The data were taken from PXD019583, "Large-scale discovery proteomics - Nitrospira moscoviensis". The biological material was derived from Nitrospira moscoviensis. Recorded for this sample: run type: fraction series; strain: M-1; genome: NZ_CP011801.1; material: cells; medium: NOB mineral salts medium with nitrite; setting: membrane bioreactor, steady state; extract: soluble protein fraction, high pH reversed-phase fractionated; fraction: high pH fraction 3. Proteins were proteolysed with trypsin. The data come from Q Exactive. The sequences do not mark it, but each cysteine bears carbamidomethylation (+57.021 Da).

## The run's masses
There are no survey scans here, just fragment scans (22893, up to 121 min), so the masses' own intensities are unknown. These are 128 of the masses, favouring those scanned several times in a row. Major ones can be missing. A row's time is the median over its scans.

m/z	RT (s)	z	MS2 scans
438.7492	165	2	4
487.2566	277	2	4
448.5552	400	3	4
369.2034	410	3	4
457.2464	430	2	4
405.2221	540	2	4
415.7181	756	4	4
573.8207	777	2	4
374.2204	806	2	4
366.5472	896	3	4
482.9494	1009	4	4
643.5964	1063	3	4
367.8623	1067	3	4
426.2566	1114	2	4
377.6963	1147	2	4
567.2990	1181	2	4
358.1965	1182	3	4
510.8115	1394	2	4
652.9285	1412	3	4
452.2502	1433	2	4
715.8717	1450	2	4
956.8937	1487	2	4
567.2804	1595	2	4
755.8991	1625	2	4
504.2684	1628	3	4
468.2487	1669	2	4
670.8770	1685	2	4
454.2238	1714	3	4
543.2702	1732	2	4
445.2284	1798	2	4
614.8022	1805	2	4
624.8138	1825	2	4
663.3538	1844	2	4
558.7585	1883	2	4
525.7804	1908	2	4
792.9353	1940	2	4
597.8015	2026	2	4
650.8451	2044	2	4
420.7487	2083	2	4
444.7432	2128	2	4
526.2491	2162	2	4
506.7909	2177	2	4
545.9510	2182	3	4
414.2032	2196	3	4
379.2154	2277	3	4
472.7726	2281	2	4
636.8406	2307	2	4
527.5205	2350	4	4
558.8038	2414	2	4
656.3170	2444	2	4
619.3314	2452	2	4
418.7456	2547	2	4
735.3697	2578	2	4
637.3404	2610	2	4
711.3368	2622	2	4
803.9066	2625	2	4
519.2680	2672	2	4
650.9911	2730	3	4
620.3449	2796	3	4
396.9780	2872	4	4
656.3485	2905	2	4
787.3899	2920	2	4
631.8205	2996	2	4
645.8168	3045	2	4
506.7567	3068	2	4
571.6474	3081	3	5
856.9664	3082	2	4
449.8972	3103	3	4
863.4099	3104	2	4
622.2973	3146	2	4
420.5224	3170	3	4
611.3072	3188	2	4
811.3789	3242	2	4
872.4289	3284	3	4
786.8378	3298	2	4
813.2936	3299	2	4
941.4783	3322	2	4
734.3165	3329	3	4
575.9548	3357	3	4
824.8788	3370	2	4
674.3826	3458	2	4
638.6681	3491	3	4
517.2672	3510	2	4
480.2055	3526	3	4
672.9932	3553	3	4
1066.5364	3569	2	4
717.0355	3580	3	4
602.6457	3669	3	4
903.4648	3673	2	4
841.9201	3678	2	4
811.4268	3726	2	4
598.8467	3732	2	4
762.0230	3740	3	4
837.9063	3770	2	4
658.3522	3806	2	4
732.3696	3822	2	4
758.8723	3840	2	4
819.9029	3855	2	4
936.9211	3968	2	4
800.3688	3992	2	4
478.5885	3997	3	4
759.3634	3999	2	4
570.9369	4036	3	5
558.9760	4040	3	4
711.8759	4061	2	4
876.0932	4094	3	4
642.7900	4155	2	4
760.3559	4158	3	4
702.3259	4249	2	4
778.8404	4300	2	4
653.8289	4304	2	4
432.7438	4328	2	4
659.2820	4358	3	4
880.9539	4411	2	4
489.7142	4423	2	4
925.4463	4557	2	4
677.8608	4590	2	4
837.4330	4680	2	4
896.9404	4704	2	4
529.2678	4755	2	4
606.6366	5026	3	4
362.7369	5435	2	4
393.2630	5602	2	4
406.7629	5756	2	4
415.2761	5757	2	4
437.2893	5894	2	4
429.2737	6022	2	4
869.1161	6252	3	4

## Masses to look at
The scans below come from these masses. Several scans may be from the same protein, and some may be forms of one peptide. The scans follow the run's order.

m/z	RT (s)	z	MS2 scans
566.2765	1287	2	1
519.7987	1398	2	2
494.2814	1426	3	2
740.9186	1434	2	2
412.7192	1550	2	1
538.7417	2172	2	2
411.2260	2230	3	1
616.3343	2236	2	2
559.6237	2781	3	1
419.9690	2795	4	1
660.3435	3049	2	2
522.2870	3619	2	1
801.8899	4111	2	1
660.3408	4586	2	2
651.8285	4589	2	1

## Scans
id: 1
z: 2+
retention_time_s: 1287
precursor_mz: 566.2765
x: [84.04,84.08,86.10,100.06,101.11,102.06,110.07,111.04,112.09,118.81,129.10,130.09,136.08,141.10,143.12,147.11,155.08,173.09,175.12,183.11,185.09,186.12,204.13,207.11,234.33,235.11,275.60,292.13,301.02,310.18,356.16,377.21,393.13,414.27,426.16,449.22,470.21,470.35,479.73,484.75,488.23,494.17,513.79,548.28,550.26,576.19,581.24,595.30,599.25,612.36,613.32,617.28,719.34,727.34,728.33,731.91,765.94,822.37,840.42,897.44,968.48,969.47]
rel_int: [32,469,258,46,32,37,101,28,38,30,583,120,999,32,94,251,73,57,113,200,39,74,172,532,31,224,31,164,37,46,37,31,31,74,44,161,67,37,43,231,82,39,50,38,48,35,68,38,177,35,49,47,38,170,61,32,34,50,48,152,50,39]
First choice: YAGLKECYK, probability 0.99
Protein: CTP synthase (pyrG, A0A0K2GFH0)
Ion assignments: immonium Y = 136.08, y1-H2O = 129.10, a2 = 207.11, immonium K-NH3 = 84.08, immonium L/I = 86.10, y1 = 147.11, y8++ = 484.75, b2 = 235.11, y4 = 599.25, y5 = 727.34, b3 = 292.13, y7++ = 449.22, y7 = 897.44, y1-NH3 = 130.09, y4-H2O = 581.24, y3 = 470.21, y8 = 968.48, b7 = 822.37, y6 = 840.42, y2 = 310.18, immonium E = 102.06, immonium E-H2O = 84.04, immonium K = 101.11

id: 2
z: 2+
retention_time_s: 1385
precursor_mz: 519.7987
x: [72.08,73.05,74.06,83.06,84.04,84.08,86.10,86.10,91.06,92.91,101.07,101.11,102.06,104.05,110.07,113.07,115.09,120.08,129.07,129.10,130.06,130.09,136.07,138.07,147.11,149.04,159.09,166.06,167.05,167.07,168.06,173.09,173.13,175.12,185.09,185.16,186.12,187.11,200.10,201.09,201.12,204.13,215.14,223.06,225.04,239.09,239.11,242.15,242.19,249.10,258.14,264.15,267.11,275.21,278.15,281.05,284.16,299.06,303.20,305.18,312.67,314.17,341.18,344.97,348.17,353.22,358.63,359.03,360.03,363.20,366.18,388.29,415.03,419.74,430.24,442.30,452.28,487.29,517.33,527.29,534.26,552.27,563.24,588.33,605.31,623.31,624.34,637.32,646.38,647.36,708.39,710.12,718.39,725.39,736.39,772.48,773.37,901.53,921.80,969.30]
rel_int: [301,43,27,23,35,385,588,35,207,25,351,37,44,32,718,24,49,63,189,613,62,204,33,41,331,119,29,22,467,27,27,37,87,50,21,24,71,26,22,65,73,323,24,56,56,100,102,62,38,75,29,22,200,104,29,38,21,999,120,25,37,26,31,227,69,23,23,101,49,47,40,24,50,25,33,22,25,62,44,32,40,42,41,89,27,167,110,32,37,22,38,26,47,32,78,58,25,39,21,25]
First choice: HEVSVALVGK, probability 0.99
Protein: CTP synthase (pyrG, A0A0K2GFH0)
Ion assignments: immonium H = 110.07, y1-H2O = 129.10, immonium L/I = 86.10, immonium K-NH3 = 84.08, y1 = 147.11, y2 = 204.13, immonium V = 72.08, y1-NH3 = 130.09, b2 = 267.11, b6 = 623.31, y3 = 303.20, a2 = 239.11, b7 = 736.39, b2-H2O = 249.10, y2-H2O = 186.12, b3-H2O = 348.17, y8 = 772.48, b7-H2O = 718.39, immonium E = 102.06, b5 = 552.27, b5-H2O = 534.26, b3 = 366.18, y9 = 901.53, immonium K = 101.11, immonium E-H2O = 84.04, internal-SVA = 258.14, y2-NH3 = 187.11

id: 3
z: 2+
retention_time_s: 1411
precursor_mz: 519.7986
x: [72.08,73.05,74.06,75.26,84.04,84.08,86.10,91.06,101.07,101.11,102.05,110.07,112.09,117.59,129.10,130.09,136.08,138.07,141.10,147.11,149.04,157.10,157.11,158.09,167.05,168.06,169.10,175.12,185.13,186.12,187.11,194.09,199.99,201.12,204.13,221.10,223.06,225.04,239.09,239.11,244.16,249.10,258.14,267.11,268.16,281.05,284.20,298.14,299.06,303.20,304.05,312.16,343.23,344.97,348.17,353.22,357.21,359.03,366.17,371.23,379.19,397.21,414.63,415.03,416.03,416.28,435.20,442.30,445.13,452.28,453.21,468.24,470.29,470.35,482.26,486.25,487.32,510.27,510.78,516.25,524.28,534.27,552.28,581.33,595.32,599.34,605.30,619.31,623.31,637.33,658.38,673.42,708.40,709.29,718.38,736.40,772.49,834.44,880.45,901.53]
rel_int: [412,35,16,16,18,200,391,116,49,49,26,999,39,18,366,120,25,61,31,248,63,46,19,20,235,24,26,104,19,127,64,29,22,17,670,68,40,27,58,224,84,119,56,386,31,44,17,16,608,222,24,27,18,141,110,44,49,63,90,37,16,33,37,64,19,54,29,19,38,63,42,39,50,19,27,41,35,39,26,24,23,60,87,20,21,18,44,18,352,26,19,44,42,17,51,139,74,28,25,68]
Same precursor as scan 2 and at about the same time. Shared peaks include scan 2's b5, b6, b7, y1, y2, y3, y8 and y9.
First choice: HEVSVALVGK, probability 0.99
Protein: CTP synthase (pyrG, A0A0K2GFH0)
Ion assignments: immonium H = 110.07, y2 = 204.13, immonium V = 72.08, immonium L/I = 86.10, b2 = 267.11, y1-H2O = 129.10, b6 = 623.31, y1 = 147.11, a2 = 239.11, y3 = 303.20, immonium K-NH3 = 84.08, b7 = 736.40, y2-H2O = 186.12, y1-NH3 = 130.09, b2-H2O = 249.10, b3-H2O = 348.17, b3 = 366.17, b5 = 552.28, y5++ = 244.16, y8 = 772.49, y9 = 901.53, y2-NH3 = 187.11, b5-H2O = 534.27, internal-SVA = 258.14, y4 = 416.28, y5-NH3 = 470.29, immonium K = 101.11, internal-VSVA = 357.21, internal-VG = 157.10, b6-H2O = 605.30, y7 = 673.42, b4 = 453.21, a7 = 708.40, internal-SVAL = 371.23, y5 = 487.32, b4-H2O = 435.20, b6++ = 312.16, immonium E = 102.05, a5 = 524.28, a6 = 595.32, internal-AL = 185.13, immonium E-H2O = 84.04, internal-VAL = 284.20

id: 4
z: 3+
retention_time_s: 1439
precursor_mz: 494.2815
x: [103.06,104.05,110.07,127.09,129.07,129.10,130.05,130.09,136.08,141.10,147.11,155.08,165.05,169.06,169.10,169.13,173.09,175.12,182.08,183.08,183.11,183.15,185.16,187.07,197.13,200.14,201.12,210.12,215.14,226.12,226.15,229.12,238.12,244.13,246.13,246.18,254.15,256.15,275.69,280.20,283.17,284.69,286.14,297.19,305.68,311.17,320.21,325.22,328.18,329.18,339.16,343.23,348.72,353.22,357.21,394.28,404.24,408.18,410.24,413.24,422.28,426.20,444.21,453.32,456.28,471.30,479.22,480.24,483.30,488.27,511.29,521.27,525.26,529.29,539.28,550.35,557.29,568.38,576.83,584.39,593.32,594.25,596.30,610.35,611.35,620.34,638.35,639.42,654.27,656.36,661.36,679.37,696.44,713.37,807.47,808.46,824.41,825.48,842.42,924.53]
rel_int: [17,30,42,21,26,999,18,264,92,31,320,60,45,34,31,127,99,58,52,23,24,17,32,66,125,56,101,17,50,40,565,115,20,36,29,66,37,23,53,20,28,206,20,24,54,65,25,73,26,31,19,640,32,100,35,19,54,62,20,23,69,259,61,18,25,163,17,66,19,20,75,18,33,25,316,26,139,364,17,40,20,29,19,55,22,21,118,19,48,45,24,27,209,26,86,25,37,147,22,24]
First choice: EAKDLVEGAPKPVK, probability 0.99
Protein: Multifunctional fusion protein (rplJL, A0A0K2G9H7)
Ion assignments: y1-H2O = 129.10, y3 = 343.23, internal-PK = 226.15, y5 = 568.38, y1 = 147.11, b5-H2O = 539.28, y1-NH3 = 130.09, b4-H2O = 426.20, y7 = 696.44, y5++ = 284.69, y8 = 825.48, b5 = 557.29, internal-PV-CO = 169.13, internal-PV = 197.13, b6-H2O = 638.35, internal-DL = 229.12, internal-DL-CO = 201.12, a2 = 173.09, y8-H2O = 807.47, y3-H2O = 325.22, internal-PKPV = 422.28, internal-EG = 187.07, y2 = 246.18, b3-H2O = 311.17, b4 = 444.21, internal-AK = 200.14, y8-H2O++ = 404.24, b6 = 656.36, b8-H2O = 824.41, internal-KD = 244.13, internal-KDL = 357.21, internal-EG-H2O = 169.06, y7++ = 348.72, internal-AP = 169.10, internal-AP-CO = 141.10, b3 = 329.18, internal-GA = 129.07, internal-DLV = 328.18, a5 = 529.29, internal-KDLV = 456.28, y6++ = 320.21, y8-NH3 = 808.46, internal-APK = 297.19, b2-H2O = 183.08, y8++ = 413.24, b8 = 842.42, internal-VEG = 286.14, precursor-H2O+++ = 488.27, y4-H2O = 453.32, y11++ = 576.83

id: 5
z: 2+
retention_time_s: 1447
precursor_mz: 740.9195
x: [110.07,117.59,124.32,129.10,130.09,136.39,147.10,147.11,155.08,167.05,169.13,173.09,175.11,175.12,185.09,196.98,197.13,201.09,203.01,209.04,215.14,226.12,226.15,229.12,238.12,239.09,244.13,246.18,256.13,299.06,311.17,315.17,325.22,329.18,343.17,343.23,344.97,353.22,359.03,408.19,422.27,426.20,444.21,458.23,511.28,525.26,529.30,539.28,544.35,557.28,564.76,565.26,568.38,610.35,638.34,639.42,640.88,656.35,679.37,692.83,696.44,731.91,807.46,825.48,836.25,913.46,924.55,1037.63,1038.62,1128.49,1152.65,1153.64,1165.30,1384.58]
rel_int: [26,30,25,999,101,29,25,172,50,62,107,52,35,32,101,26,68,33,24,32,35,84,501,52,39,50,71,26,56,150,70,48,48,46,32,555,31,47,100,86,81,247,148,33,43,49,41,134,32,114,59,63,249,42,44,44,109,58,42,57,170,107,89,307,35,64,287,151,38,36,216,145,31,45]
The same neutral mass as scan 4, at another charge and at about the same time. The peaks in common include scan 4's b5, b6, y1, y2, y3, y5, y7 and y8.
First choice: EAKDLVEGAPKPVK, probability 0.99
Protein: Multifunctional fusion protein (rplJL, A0A0K2G9H7)
Ion assignments: y1-H2O = 129.10, y3 = 343.23, internal-PK = 226.15, y8 = 825.48, y9 = 924.55, y5 = 568.38, b4-H2O = 426.20, y11 = 1152.65, y1 = 147.11, y7 = 696.44, y10 = 1037.63, b4 = 444.21, b5-H2O = 539.28, b5 = 557.28, y12++ = 640.88, precursor-H2O++ = 731.91, internal-PV-CO = 169.13, y1-NH3 = 130.09, y8-H2O = 807.46, internal-GAP = 226.12, internal-PKPV = 422.27, internal-KD = 244.13, b3-H2O = 311.17, internal-PV = 197.13, b9 = 913.46, b6 = 656.35, a2 = 173.09, internal-DL = 229.12, internal-AKD = 315.17, y3-H2O = 325.22, b3 = 329.18, b6-H2O = 638.34, y6 = 639.42, a5 = 529.30, b2 = 201.09, y2 = 246.18

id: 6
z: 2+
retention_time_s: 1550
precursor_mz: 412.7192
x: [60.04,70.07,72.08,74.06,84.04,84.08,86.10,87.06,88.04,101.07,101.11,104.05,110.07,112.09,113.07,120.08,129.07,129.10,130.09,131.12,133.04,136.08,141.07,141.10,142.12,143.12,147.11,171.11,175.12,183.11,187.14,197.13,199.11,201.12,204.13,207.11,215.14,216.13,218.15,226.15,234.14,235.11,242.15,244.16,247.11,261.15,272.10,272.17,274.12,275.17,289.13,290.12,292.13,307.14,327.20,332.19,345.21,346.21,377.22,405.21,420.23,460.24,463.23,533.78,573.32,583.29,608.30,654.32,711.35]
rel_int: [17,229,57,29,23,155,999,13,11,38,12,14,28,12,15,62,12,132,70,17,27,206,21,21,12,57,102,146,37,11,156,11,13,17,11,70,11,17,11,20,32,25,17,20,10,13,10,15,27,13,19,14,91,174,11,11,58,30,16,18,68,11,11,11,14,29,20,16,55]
First choice: LGAYLCK, probability 0.99
Protein: CTP synthase (pyrG, A0A0K2GFH0)
Ion assignments: immonium L/I = 86.10, immonium Y = 136.08, y2 = 307.14, immonium K-NH3 = 84.08, b2 = 171.11, y1-H2O = 129.10, y1 = 147.11, internal-GAY = 292.13, internal-AY-CO = 207.11, y1-NH3 = 130.09, y3 = 420.23, a2 = 143.12, y6 = 711.35, internal-GA-CO = 101.07, y4 = 583.29, internal-LC = 274.12, immonium C(cam) = 133.04, internal-AY = 235.11, y2-H2O = 289.13, b4 = 405.21, b3 = 242.15, y5 = 654.32, a4 = 377.22, y2-NH3 = 290.12, immonium K = 101.11, internal-GA = 129.07

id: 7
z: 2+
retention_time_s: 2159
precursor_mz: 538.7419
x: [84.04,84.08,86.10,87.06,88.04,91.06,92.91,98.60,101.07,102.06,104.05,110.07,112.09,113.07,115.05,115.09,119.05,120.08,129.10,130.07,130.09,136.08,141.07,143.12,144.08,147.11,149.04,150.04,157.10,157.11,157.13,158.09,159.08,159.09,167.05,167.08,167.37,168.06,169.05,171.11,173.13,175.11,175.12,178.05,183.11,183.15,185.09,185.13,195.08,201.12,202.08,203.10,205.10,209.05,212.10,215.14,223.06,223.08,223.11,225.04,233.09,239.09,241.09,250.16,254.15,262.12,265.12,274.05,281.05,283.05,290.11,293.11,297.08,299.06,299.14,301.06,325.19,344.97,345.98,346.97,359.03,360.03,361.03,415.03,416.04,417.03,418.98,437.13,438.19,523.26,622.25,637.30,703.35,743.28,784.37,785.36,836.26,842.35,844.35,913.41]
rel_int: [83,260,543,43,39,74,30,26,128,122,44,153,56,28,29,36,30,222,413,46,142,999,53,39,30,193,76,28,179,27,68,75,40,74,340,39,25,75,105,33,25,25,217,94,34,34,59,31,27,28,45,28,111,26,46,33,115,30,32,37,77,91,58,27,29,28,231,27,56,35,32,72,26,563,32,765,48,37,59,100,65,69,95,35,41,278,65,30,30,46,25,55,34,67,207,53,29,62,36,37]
First choice: YEFNNAYR, probability 0.99
Protein: CTP synthase (pyrG, A0A0K2GFH0)
Ion assignments: immonium Y = 136.08, a2 = 265.12, immonium F = 120.08, y1 = 175.12, y6 = 784.37, immonium E = 102.06, immonium E-H2O = 84.04, y1-NH3 = 158.09, b2 = 293.11, immonium R-NH3 = 112.09, y5 = 637.30, y4 = 523.26, immonium N = 87.06, y7 = 913.41, y1-H2O = 157.11

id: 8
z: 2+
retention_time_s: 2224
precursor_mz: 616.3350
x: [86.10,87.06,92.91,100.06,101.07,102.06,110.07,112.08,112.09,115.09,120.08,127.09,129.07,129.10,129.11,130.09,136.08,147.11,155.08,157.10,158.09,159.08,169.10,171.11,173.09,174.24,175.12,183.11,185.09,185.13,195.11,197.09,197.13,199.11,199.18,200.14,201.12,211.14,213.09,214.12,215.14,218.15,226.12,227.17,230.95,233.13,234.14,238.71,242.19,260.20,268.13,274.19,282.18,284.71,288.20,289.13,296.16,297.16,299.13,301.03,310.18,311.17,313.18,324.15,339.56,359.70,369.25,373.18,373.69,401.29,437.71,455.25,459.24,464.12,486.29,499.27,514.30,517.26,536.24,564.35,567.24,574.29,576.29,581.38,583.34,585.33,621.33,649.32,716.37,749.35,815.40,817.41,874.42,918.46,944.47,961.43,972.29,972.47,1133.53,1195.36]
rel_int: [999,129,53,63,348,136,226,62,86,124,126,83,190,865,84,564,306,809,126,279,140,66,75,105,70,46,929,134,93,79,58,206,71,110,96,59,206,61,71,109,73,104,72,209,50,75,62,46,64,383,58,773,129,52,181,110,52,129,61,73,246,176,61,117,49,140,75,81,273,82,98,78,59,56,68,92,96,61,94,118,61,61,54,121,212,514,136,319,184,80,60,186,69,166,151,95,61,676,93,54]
First choice: TDRYLPPELK, probability 0.99
Protein: CTP synthase (pyrG, A0A0K2GFH0)
Ion assignments: immonium L/I = 86.10, y1-H2O = 129.10, y1 = 147.11, b8 = 972.47, y1-NH3 = 130.09, y2 = 260.20, b5 = 649.32, immonium Y = 136.08, b6++ = 373.69, y5 = 583.34, immonium E = 102.06, a5 = 621.33, internal-PPE = 324.15, b4 = 536.24, immonium R-NH3 = 112.09, b3 = 373.18, y4 = 486.29, y2-H2O = 242.19
Likely co-fragmented peptide: VGGTTTMPVDVR, charge 2, m/z 616.82; its peaks: b2 = 157.10, y1 = 175.12, b3 = 214.12, y2 = 274.19, b6 = 517.26, y5 = 585.33, y6 = 716.37

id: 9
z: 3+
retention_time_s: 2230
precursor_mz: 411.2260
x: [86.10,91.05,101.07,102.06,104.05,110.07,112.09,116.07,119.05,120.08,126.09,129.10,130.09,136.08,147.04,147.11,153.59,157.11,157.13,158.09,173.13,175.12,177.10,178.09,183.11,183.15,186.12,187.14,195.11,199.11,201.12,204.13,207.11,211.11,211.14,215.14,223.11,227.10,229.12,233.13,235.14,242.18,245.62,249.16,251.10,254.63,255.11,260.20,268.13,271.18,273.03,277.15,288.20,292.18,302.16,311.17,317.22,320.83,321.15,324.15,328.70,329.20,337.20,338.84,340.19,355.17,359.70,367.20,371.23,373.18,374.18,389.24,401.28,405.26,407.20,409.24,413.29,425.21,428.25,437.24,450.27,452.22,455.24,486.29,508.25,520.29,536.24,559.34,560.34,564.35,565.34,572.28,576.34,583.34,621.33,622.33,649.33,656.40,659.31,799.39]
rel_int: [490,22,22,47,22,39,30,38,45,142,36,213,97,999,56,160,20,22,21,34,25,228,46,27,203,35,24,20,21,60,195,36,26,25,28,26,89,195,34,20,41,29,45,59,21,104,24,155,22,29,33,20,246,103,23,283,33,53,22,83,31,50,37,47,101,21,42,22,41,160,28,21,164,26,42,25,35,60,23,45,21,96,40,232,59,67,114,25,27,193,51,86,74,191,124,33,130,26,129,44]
Same neutral mass as scan 8, in a different charge state and at about the same time. Recurring here: scan 8's b3, b4, b5, y1, y2, y4 and y5.
First choice: TDRYLPPELK, probability 0.99
Protein: CTP synthase (pyrG, A0A0K2GFH0)
Ion assignments: immonium Y = 136.08, immonium L/I = 86.10, y4 = 486.29, y1-H2O = 129.10, y5 = 583.34, b3 = 373.18, y1 = 147.11, y2 = 260.20, b5 = 649.33, a5 = 621.33, b4 = 536.24, y5++ = 292.18, internal-PEL = 340.19, y1-NH3 = 130.09, internal-PPE = 324.15, a4 = 508.25, immonium E = 102.06, internal-LPPE = 437.24, y3-H2O = 371.23, immonium R-NH3 = 112.09, y2-H2O = 242.18, b3-H2O = 355.17, y3 = 389.24

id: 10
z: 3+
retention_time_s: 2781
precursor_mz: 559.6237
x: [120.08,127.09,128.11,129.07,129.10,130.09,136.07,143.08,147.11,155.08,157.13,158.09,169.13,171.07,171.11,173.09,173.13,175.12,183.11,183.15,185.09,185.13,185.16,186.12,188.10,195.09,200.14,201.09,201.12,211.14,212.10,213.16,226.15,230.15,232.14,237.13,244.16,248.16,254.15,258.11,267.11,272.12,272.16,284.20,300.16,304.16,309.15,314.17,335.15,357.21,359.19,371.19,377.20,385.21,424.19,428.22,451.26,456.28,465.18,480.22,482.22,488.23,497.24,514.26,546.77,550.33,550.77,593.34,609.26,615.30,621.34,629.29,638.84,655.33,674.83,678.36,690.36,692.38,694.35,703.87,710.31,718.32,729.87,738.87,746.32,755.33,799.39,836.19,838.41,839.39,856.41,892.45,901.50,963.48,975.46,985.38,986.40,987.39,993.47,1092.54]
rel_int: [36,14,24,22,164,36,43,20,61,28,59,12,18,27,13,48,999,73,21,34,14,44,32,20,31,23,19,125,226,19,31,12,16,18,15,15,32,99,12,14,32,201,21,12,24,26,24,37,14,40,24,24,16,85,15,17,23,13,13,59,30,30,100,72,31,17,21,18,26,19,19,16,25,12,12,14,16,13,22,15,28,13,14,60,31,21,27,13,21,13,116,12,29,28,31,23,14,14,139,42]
First choice: SLAEALVHGGIDHETK, probability 0.99
Protein: CTP synthase (pyrG, A0A0K2GFH0)
Ion assignments: a2 = 173.13, b2 = 201.12, internal-AEA = 272.12, y1-H2O = 129.10, y9 = 993.47, internal-AE = 201.09, y8 = 856.41, y9++ = 497.24, y2 = 248.16, internal-LAEA = 385.21, y4 = 514.26, y1 = 147.11, y14++ = 738.87, internal-LA-CO = 157.13, internal-AE-CO = 173.09, internal-LA = 185.13, y10 = 1092.54, internal-LAE = 314.17, y1-NH3 = 130.09, internal-LV-CO = 185.16, internal-HE = 267.11, a3 = 244.16, y10++ = 546.77, y9-H2O = 975.46, y9-H2O++ = 488.23, y7 = 799.39, y12++ = 638.84, y3-H2O = 359.19, internal-HG = 195.09, y13-H2O++ = 694.35, y8-H2O = 838.41, b2-H2O = 183.11, b3 = 272.16, y2-H2O = 230.15, y5 = 629.29, y3 = 377.20, internal-VH = 237.13, y14-H2O++ = 729.87, internal-GI = 171.11, y8-NH3 = 839.39, internal-ALV = 284.20, internal-LV = 213.16, b3-H2O = 254.15

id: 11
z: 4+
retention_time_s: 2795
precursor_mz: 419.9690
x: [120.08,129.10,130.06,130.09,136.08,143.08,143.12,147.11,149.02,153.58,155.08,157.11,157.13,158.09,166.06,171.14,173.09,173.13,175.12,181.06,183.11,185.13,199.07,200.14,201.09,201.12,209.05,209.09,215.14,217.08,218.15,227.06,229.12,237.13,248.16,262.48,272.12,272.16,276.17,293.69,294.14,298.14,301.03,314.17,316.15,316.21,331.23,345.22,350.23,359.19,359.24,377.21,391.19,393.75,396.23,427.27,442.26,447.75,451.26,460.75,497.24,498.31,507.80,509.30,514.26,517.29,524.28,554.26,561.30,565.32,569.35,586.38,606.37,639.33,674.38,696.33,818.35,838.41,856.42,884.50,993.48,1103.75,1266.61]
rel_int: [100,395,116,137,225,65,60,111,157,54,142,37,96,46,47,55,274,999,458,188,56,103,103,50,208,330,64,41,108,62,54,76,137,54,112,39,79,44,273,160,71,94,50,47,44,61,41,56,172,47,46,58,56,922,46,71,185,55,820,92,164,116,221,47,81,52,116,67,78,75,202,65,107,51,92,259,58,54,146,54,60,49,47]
The same neutral mass as scan 10, in a different charge state and at about the same time. Recurring here: scan 10's b2, b3, y1, y2, y4, y8, y9 and y9++.
First choice: SLAEALVHGGIDHETK, probability 0.99
Protein: CTP synthase (pyrG, A0A0K2GFH0)
Ion assignments: a2 = 173.13, y1-H2O = 129.10, b2 = 201.12, y9++ = 497.24, y8 = 856.42, y1-NH3 = 130.09, y2 = 248.16, y1 = 147.11, y4 = 514.26, internal-AEA = 272.12, y9 = 993.48, y7-H2O++ = 391.19, b2-H2O = 183.11, y8-H2O = 838.41, y3-H2O = 359.19, b3 = 272.16

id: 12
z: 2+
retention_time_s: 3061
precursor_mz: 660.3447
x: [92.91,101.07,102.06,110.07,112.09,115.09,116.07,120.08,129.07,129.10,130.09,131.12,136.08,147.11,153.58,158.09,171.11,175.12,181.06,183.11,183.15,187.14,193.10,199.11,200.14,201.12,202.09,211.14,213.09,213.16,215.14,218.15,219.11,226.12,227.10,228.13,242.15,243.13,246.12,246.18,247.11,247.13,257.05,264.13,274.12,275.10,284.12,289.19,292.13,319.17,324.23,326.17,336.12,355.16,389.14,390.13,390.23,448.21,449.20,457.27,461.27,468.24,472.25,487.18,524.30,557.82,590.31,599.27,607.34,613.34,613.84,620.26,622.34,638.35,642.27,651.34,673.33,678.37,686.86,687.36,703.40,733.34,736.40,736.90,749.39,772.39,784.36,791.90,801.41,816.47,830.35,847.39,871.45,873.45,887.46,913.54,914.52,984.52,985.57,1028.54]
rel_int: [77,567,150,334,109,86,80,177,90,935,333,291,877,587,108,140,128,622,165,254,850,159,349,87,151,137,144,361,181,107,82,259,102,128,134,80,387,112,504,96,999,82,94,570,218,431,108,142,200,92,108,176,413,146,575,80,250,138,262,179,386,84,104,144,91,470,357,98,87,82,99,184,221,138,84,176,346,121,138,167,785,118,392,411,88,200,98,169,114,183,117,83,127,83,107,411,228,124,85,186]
First choice: QYDPILEATAAK, probability 0.99
Protein: Putative Thioredoxin (NITMOv2_4333, A0A0K2GIL5)
Ion assignments: y1-H2O = 129.10, immonium Y = 136.08, y7 = 703.40, y1 = 147.11, b3-H2O = 389.14, a2 = 264.13, a1 = 101.07, b2-NH3 = 275.10, y9 = 913.54, y5 = 461.27, y6 = 590.31, y1-NH3 = 130.09, y2 = 218.15, y4 = 390.23, b2-H2O = 274.12, b2 = 292.13, y8 = 816.47, y9++ = 457.27, internal-DPI = 326.17, precursor-H2O++ = 651.34, y2-H2O = 200.14, immonium E = 102.06, b4-NH3 = 487.18, y3 = 289.19, y2-NH3 = 201.12, internal-PIL = 324.23, b5-H2O = 599.27, internal-PILEA = 524.30, b3-NH3 = 390.13

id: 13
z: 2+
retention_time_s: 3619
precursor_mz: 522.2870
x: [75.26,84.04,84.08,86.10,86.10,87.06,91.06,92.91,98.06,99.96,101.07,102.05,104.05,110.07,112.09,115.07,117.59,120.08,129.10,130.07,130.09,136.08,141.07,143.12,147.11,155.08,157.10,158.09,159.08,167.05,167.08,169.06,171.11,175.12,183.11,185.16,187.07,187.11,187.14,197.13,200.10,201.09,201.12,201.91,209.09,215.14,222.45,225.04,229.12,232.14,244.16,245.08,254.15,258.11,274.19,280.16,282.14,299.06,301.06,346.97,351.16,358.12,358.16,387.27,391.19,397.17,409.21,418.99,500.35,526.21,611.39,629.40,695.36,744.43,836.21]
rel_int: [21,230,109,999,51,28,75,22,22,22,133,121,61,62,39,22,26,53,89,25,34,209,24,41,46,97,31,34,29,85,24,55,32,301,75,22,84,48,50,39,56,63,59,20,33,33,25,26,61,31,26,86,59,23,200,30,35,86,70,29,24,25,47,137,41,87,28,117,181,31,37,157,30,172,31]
First choice: EGLDELIVR, probability 0.99
Protein: CTP synthase (pyrG, A0A0K2GFH0)
Ion assignments: immonium L/I = 86.10, y1 = 175.12, immonium E-H2O = 84.04, y2 = 274.19, y4 = 500.35, y6 = 744.43, y5 = 629.40, y3 = 387.27, a1 = 102.05, b4-H2O = 397.17, internal-DE = 245.08, b2 = 187.07, internal-LD = 229.12, internal-LD-CO = 201.12, b2-H2O = 169.06, internal-LDE = 358.16, internal-GL-CO = 143.12, immonium R-NH3 = 112.09, y5-H2O = 611.39, b3-H2O = 282.14, y1-NH3 = 158.09, internal-GL = 171.11, b5-H2O = 526.21, a2 = 159.08

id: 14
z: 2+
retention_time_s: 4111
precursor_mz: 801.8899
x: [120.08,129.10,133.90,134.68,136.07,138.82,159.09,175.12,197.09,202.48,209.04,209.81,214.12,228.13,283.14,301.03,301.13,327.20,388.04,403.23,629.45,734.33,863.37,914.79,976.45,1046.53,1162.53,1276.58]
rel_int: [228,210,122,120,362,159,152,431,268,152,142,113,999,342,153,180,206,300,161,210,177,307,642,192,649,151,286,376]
First choice: VNINWIESEDVER, probability 0.99
Protein: CTP synthase (pyrG, A0A0K2GFH0)
Ion assignments: b2 = 214.12, y8 = 976.45, y7 = 863.37, y1 = 175.12, y10 = 1276.58, internal-NI = 228.13, y6 = 734.33, b3 = 327.20, y9 = 1162.53, b2-NH3 = 197.09, y3 = 403.23, internal-NW = 301.13, immonium W = 159.09

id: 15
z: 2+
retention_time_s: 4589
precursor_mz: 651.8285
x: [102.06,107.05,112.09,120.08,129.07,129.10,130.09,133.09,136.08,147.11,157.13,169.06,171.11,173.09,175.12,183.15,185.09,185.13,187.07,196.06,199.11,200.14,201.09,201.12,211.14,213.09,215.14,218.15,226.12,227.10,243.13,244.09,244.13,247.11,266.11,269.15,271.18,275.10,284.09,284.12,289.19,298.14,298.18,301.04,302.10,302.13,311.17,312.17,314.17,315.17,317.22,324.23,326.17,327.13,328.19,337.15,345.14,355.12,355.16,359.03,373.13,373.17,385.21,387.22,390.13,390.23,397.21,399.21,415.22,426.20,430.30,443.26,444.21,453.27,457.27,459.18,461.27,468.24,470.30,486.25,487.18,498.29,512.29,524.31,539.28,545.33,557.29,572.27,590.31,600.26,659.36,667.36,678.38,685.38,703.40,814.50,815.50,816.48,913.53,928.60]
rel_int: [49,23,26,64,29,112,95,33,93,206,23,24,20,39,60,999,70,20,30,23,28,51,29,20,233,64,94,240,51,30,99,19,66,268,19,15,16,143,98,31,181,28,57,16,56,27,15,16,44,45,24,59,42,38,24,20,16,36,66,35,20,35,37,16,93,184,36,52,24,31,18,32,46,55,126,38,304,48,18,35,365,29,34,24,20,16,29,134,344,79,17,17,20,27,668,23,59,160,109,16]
Against scan 12, this peptide measures about 17.03 Da lighter. The peaks in common include scan 12's y3, y4, y5, y6, y7, y8, y9 and y9++. Shifted by that mass: scan 12's b2 to 275.10.
First choice: (pyro)-QYDPILEATAAK, probability 0.99
Protein: Putative Thioredoxin (NITMOv2_4333, A0A0K2GIL5)
Ion assignments: internal-PI-CO = 183.15, y7 = 703.40, b4 = 487.18, y6 = 590.31, y5 = 461.27, a2 = 247.11, y2 = 218.15, internal-PI = 211.14, y1 = 147.11, y4 = 390.23, y3 = 289.19, y8 = 816.48, b2 = 275.10, a5 = 572.27, y9++ = 457.27, y1-H2O = 129.10, y9 = 913.53, internal-LE = 243.13, y1-NH3 = 130.09, internal-LE-CO = 215.14, b3 = 390.13, immonium Y = 136.08, b5 = 600.26, internal-DP-CO = 185.09, internal-ATA = 244.13, internal-DP = 213.09, internal-PIL = 324.23, internal-PILE = 453.27, y2-H2O = 200.14, internal-ATA-H2O = 226.12, immonium E = 102.06, internal-ATAA = 315.17, internal-LEA = 314.17, internal-DPI = 326.17, internal-AT = 173.09, a4 = 459.18, internal-EATA = 373.17, y5-H2O = 443.26, internal-EAT-H2O = 284.12, internal-EA = 201.09, internal-EAT = 302.13, y7-H2O = 685.38, internal-LEAT = 415.22, internal-PILEA = 524.31, y2-NH3 = 201.12, y3-H2O = 271.18
Likely co-fragmented peptide: EGDAIGLVDLVAK, charge 2, m/z 650.36; its peaks: b2 = 187.07, b3 = 302.10, y3 = 317.22, b4 = 373.13, y4 = 430.30, y5 = 545.33, y8 = 814.50

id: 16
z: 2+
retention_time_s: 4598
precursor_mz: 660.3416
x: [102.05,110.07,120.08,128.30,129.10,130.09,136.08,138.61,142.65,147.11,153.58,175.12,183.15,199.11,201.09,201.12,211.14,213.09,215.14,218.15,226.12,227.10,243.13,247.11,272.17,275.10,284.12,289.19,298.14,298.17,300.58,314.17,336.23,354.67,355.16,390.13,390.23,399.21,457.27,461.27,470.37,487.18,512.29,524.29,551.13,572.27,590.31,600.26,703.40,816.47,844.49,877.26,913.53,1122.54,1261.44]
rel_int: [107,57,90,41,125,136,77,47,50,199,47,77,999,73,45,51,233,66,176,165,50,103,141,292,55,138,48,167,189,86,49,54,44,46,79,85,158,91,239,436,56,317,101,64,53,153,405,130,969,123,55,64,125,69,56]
Same precursor as scan 12, but 26 min later. Recurring here: that scan's y3, y4, y5, y6, y7, y8, y9 and y9++.
First choice: QYDPILEATAAK, probability 0.99
Protein: Putative Thioredoxin (NITMOv2_4333, A0A0K2GIL5)
Ion assignments: internal-PI-CO = 183.15, y7 = 703.40, y5 = 461.27, y6 = 590.31, b4-NH3 = 487.18, y9++ = 457.27, internal-PI = 211.14, y1 = 147.11, internal-LE-CO = 215.14, y3 = 289.19, y2 = 218.15, y4 = 390.23, internal-LE = 243.13, b2-NH3 = 275.10, y1-NH3 = 130.09, b5-NH3 = 600.26, y9 = 913.53, y1-H2O = 129.10, y8 = 816.47, immonium E = 102.05, b3-NH3 = 390.13, immonium Y = 136.08, internal-DP = 213.09, internal-LEA = 314.17, y2-NH3 = 201.12, internal-EA = 201.09

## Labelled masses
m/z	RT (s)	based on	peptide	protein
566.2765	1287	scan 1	YAGLKECYK	pyrG
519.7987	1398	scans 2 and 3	HEVSVALVGK	pyrG
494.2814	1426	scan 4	EAKDLVEGAPKPVK	rplJL
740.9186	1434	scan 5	EAKDLVEGAPKPVK	rplJL
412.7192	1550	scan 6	LGAYLCK	pyrG
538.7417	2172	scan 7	YEFNNAYR	pyrG
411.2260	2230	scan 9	TDRYLPPELK	pyrG
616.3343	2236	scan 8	TDRYLPPELK	pyrG
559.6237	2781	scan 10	SLAEALVHGGIDHETK	pyrG
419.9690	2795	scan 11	SLAEALVHGGIDHETK	pyrG
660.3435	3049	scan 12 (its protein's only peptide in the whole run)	QYDPILEATAAK	Putative Thioredoxin (A0A0K2GIL5) (rests on one peptide)
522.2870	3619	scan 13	EGLDELIVR	pyrG
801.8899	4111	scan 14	VNINWIESEDVER	pyrG
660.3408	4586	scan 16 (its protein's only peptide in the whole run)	QYDPILEATAAK	Putative Thioredoxin (A0A0K2GIL5) (rests on one peptide)
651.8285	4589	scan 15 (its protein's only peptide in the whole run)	(pyro)-QYDPILEATAAK	Putative Thioredoxin (A0A0K2GIL5) (rests on one peptide)

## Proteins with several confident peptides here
- Scans 1, 2, 3, 6, 7, 8, 9, 10, 11, 13 and 14: 8 peptides of CTP synthase (pyrG, A0A0K2GFH0). These scans cover residues 211-220, 253-261, 287-334, 431-437 and 461-468 of its 533 residues.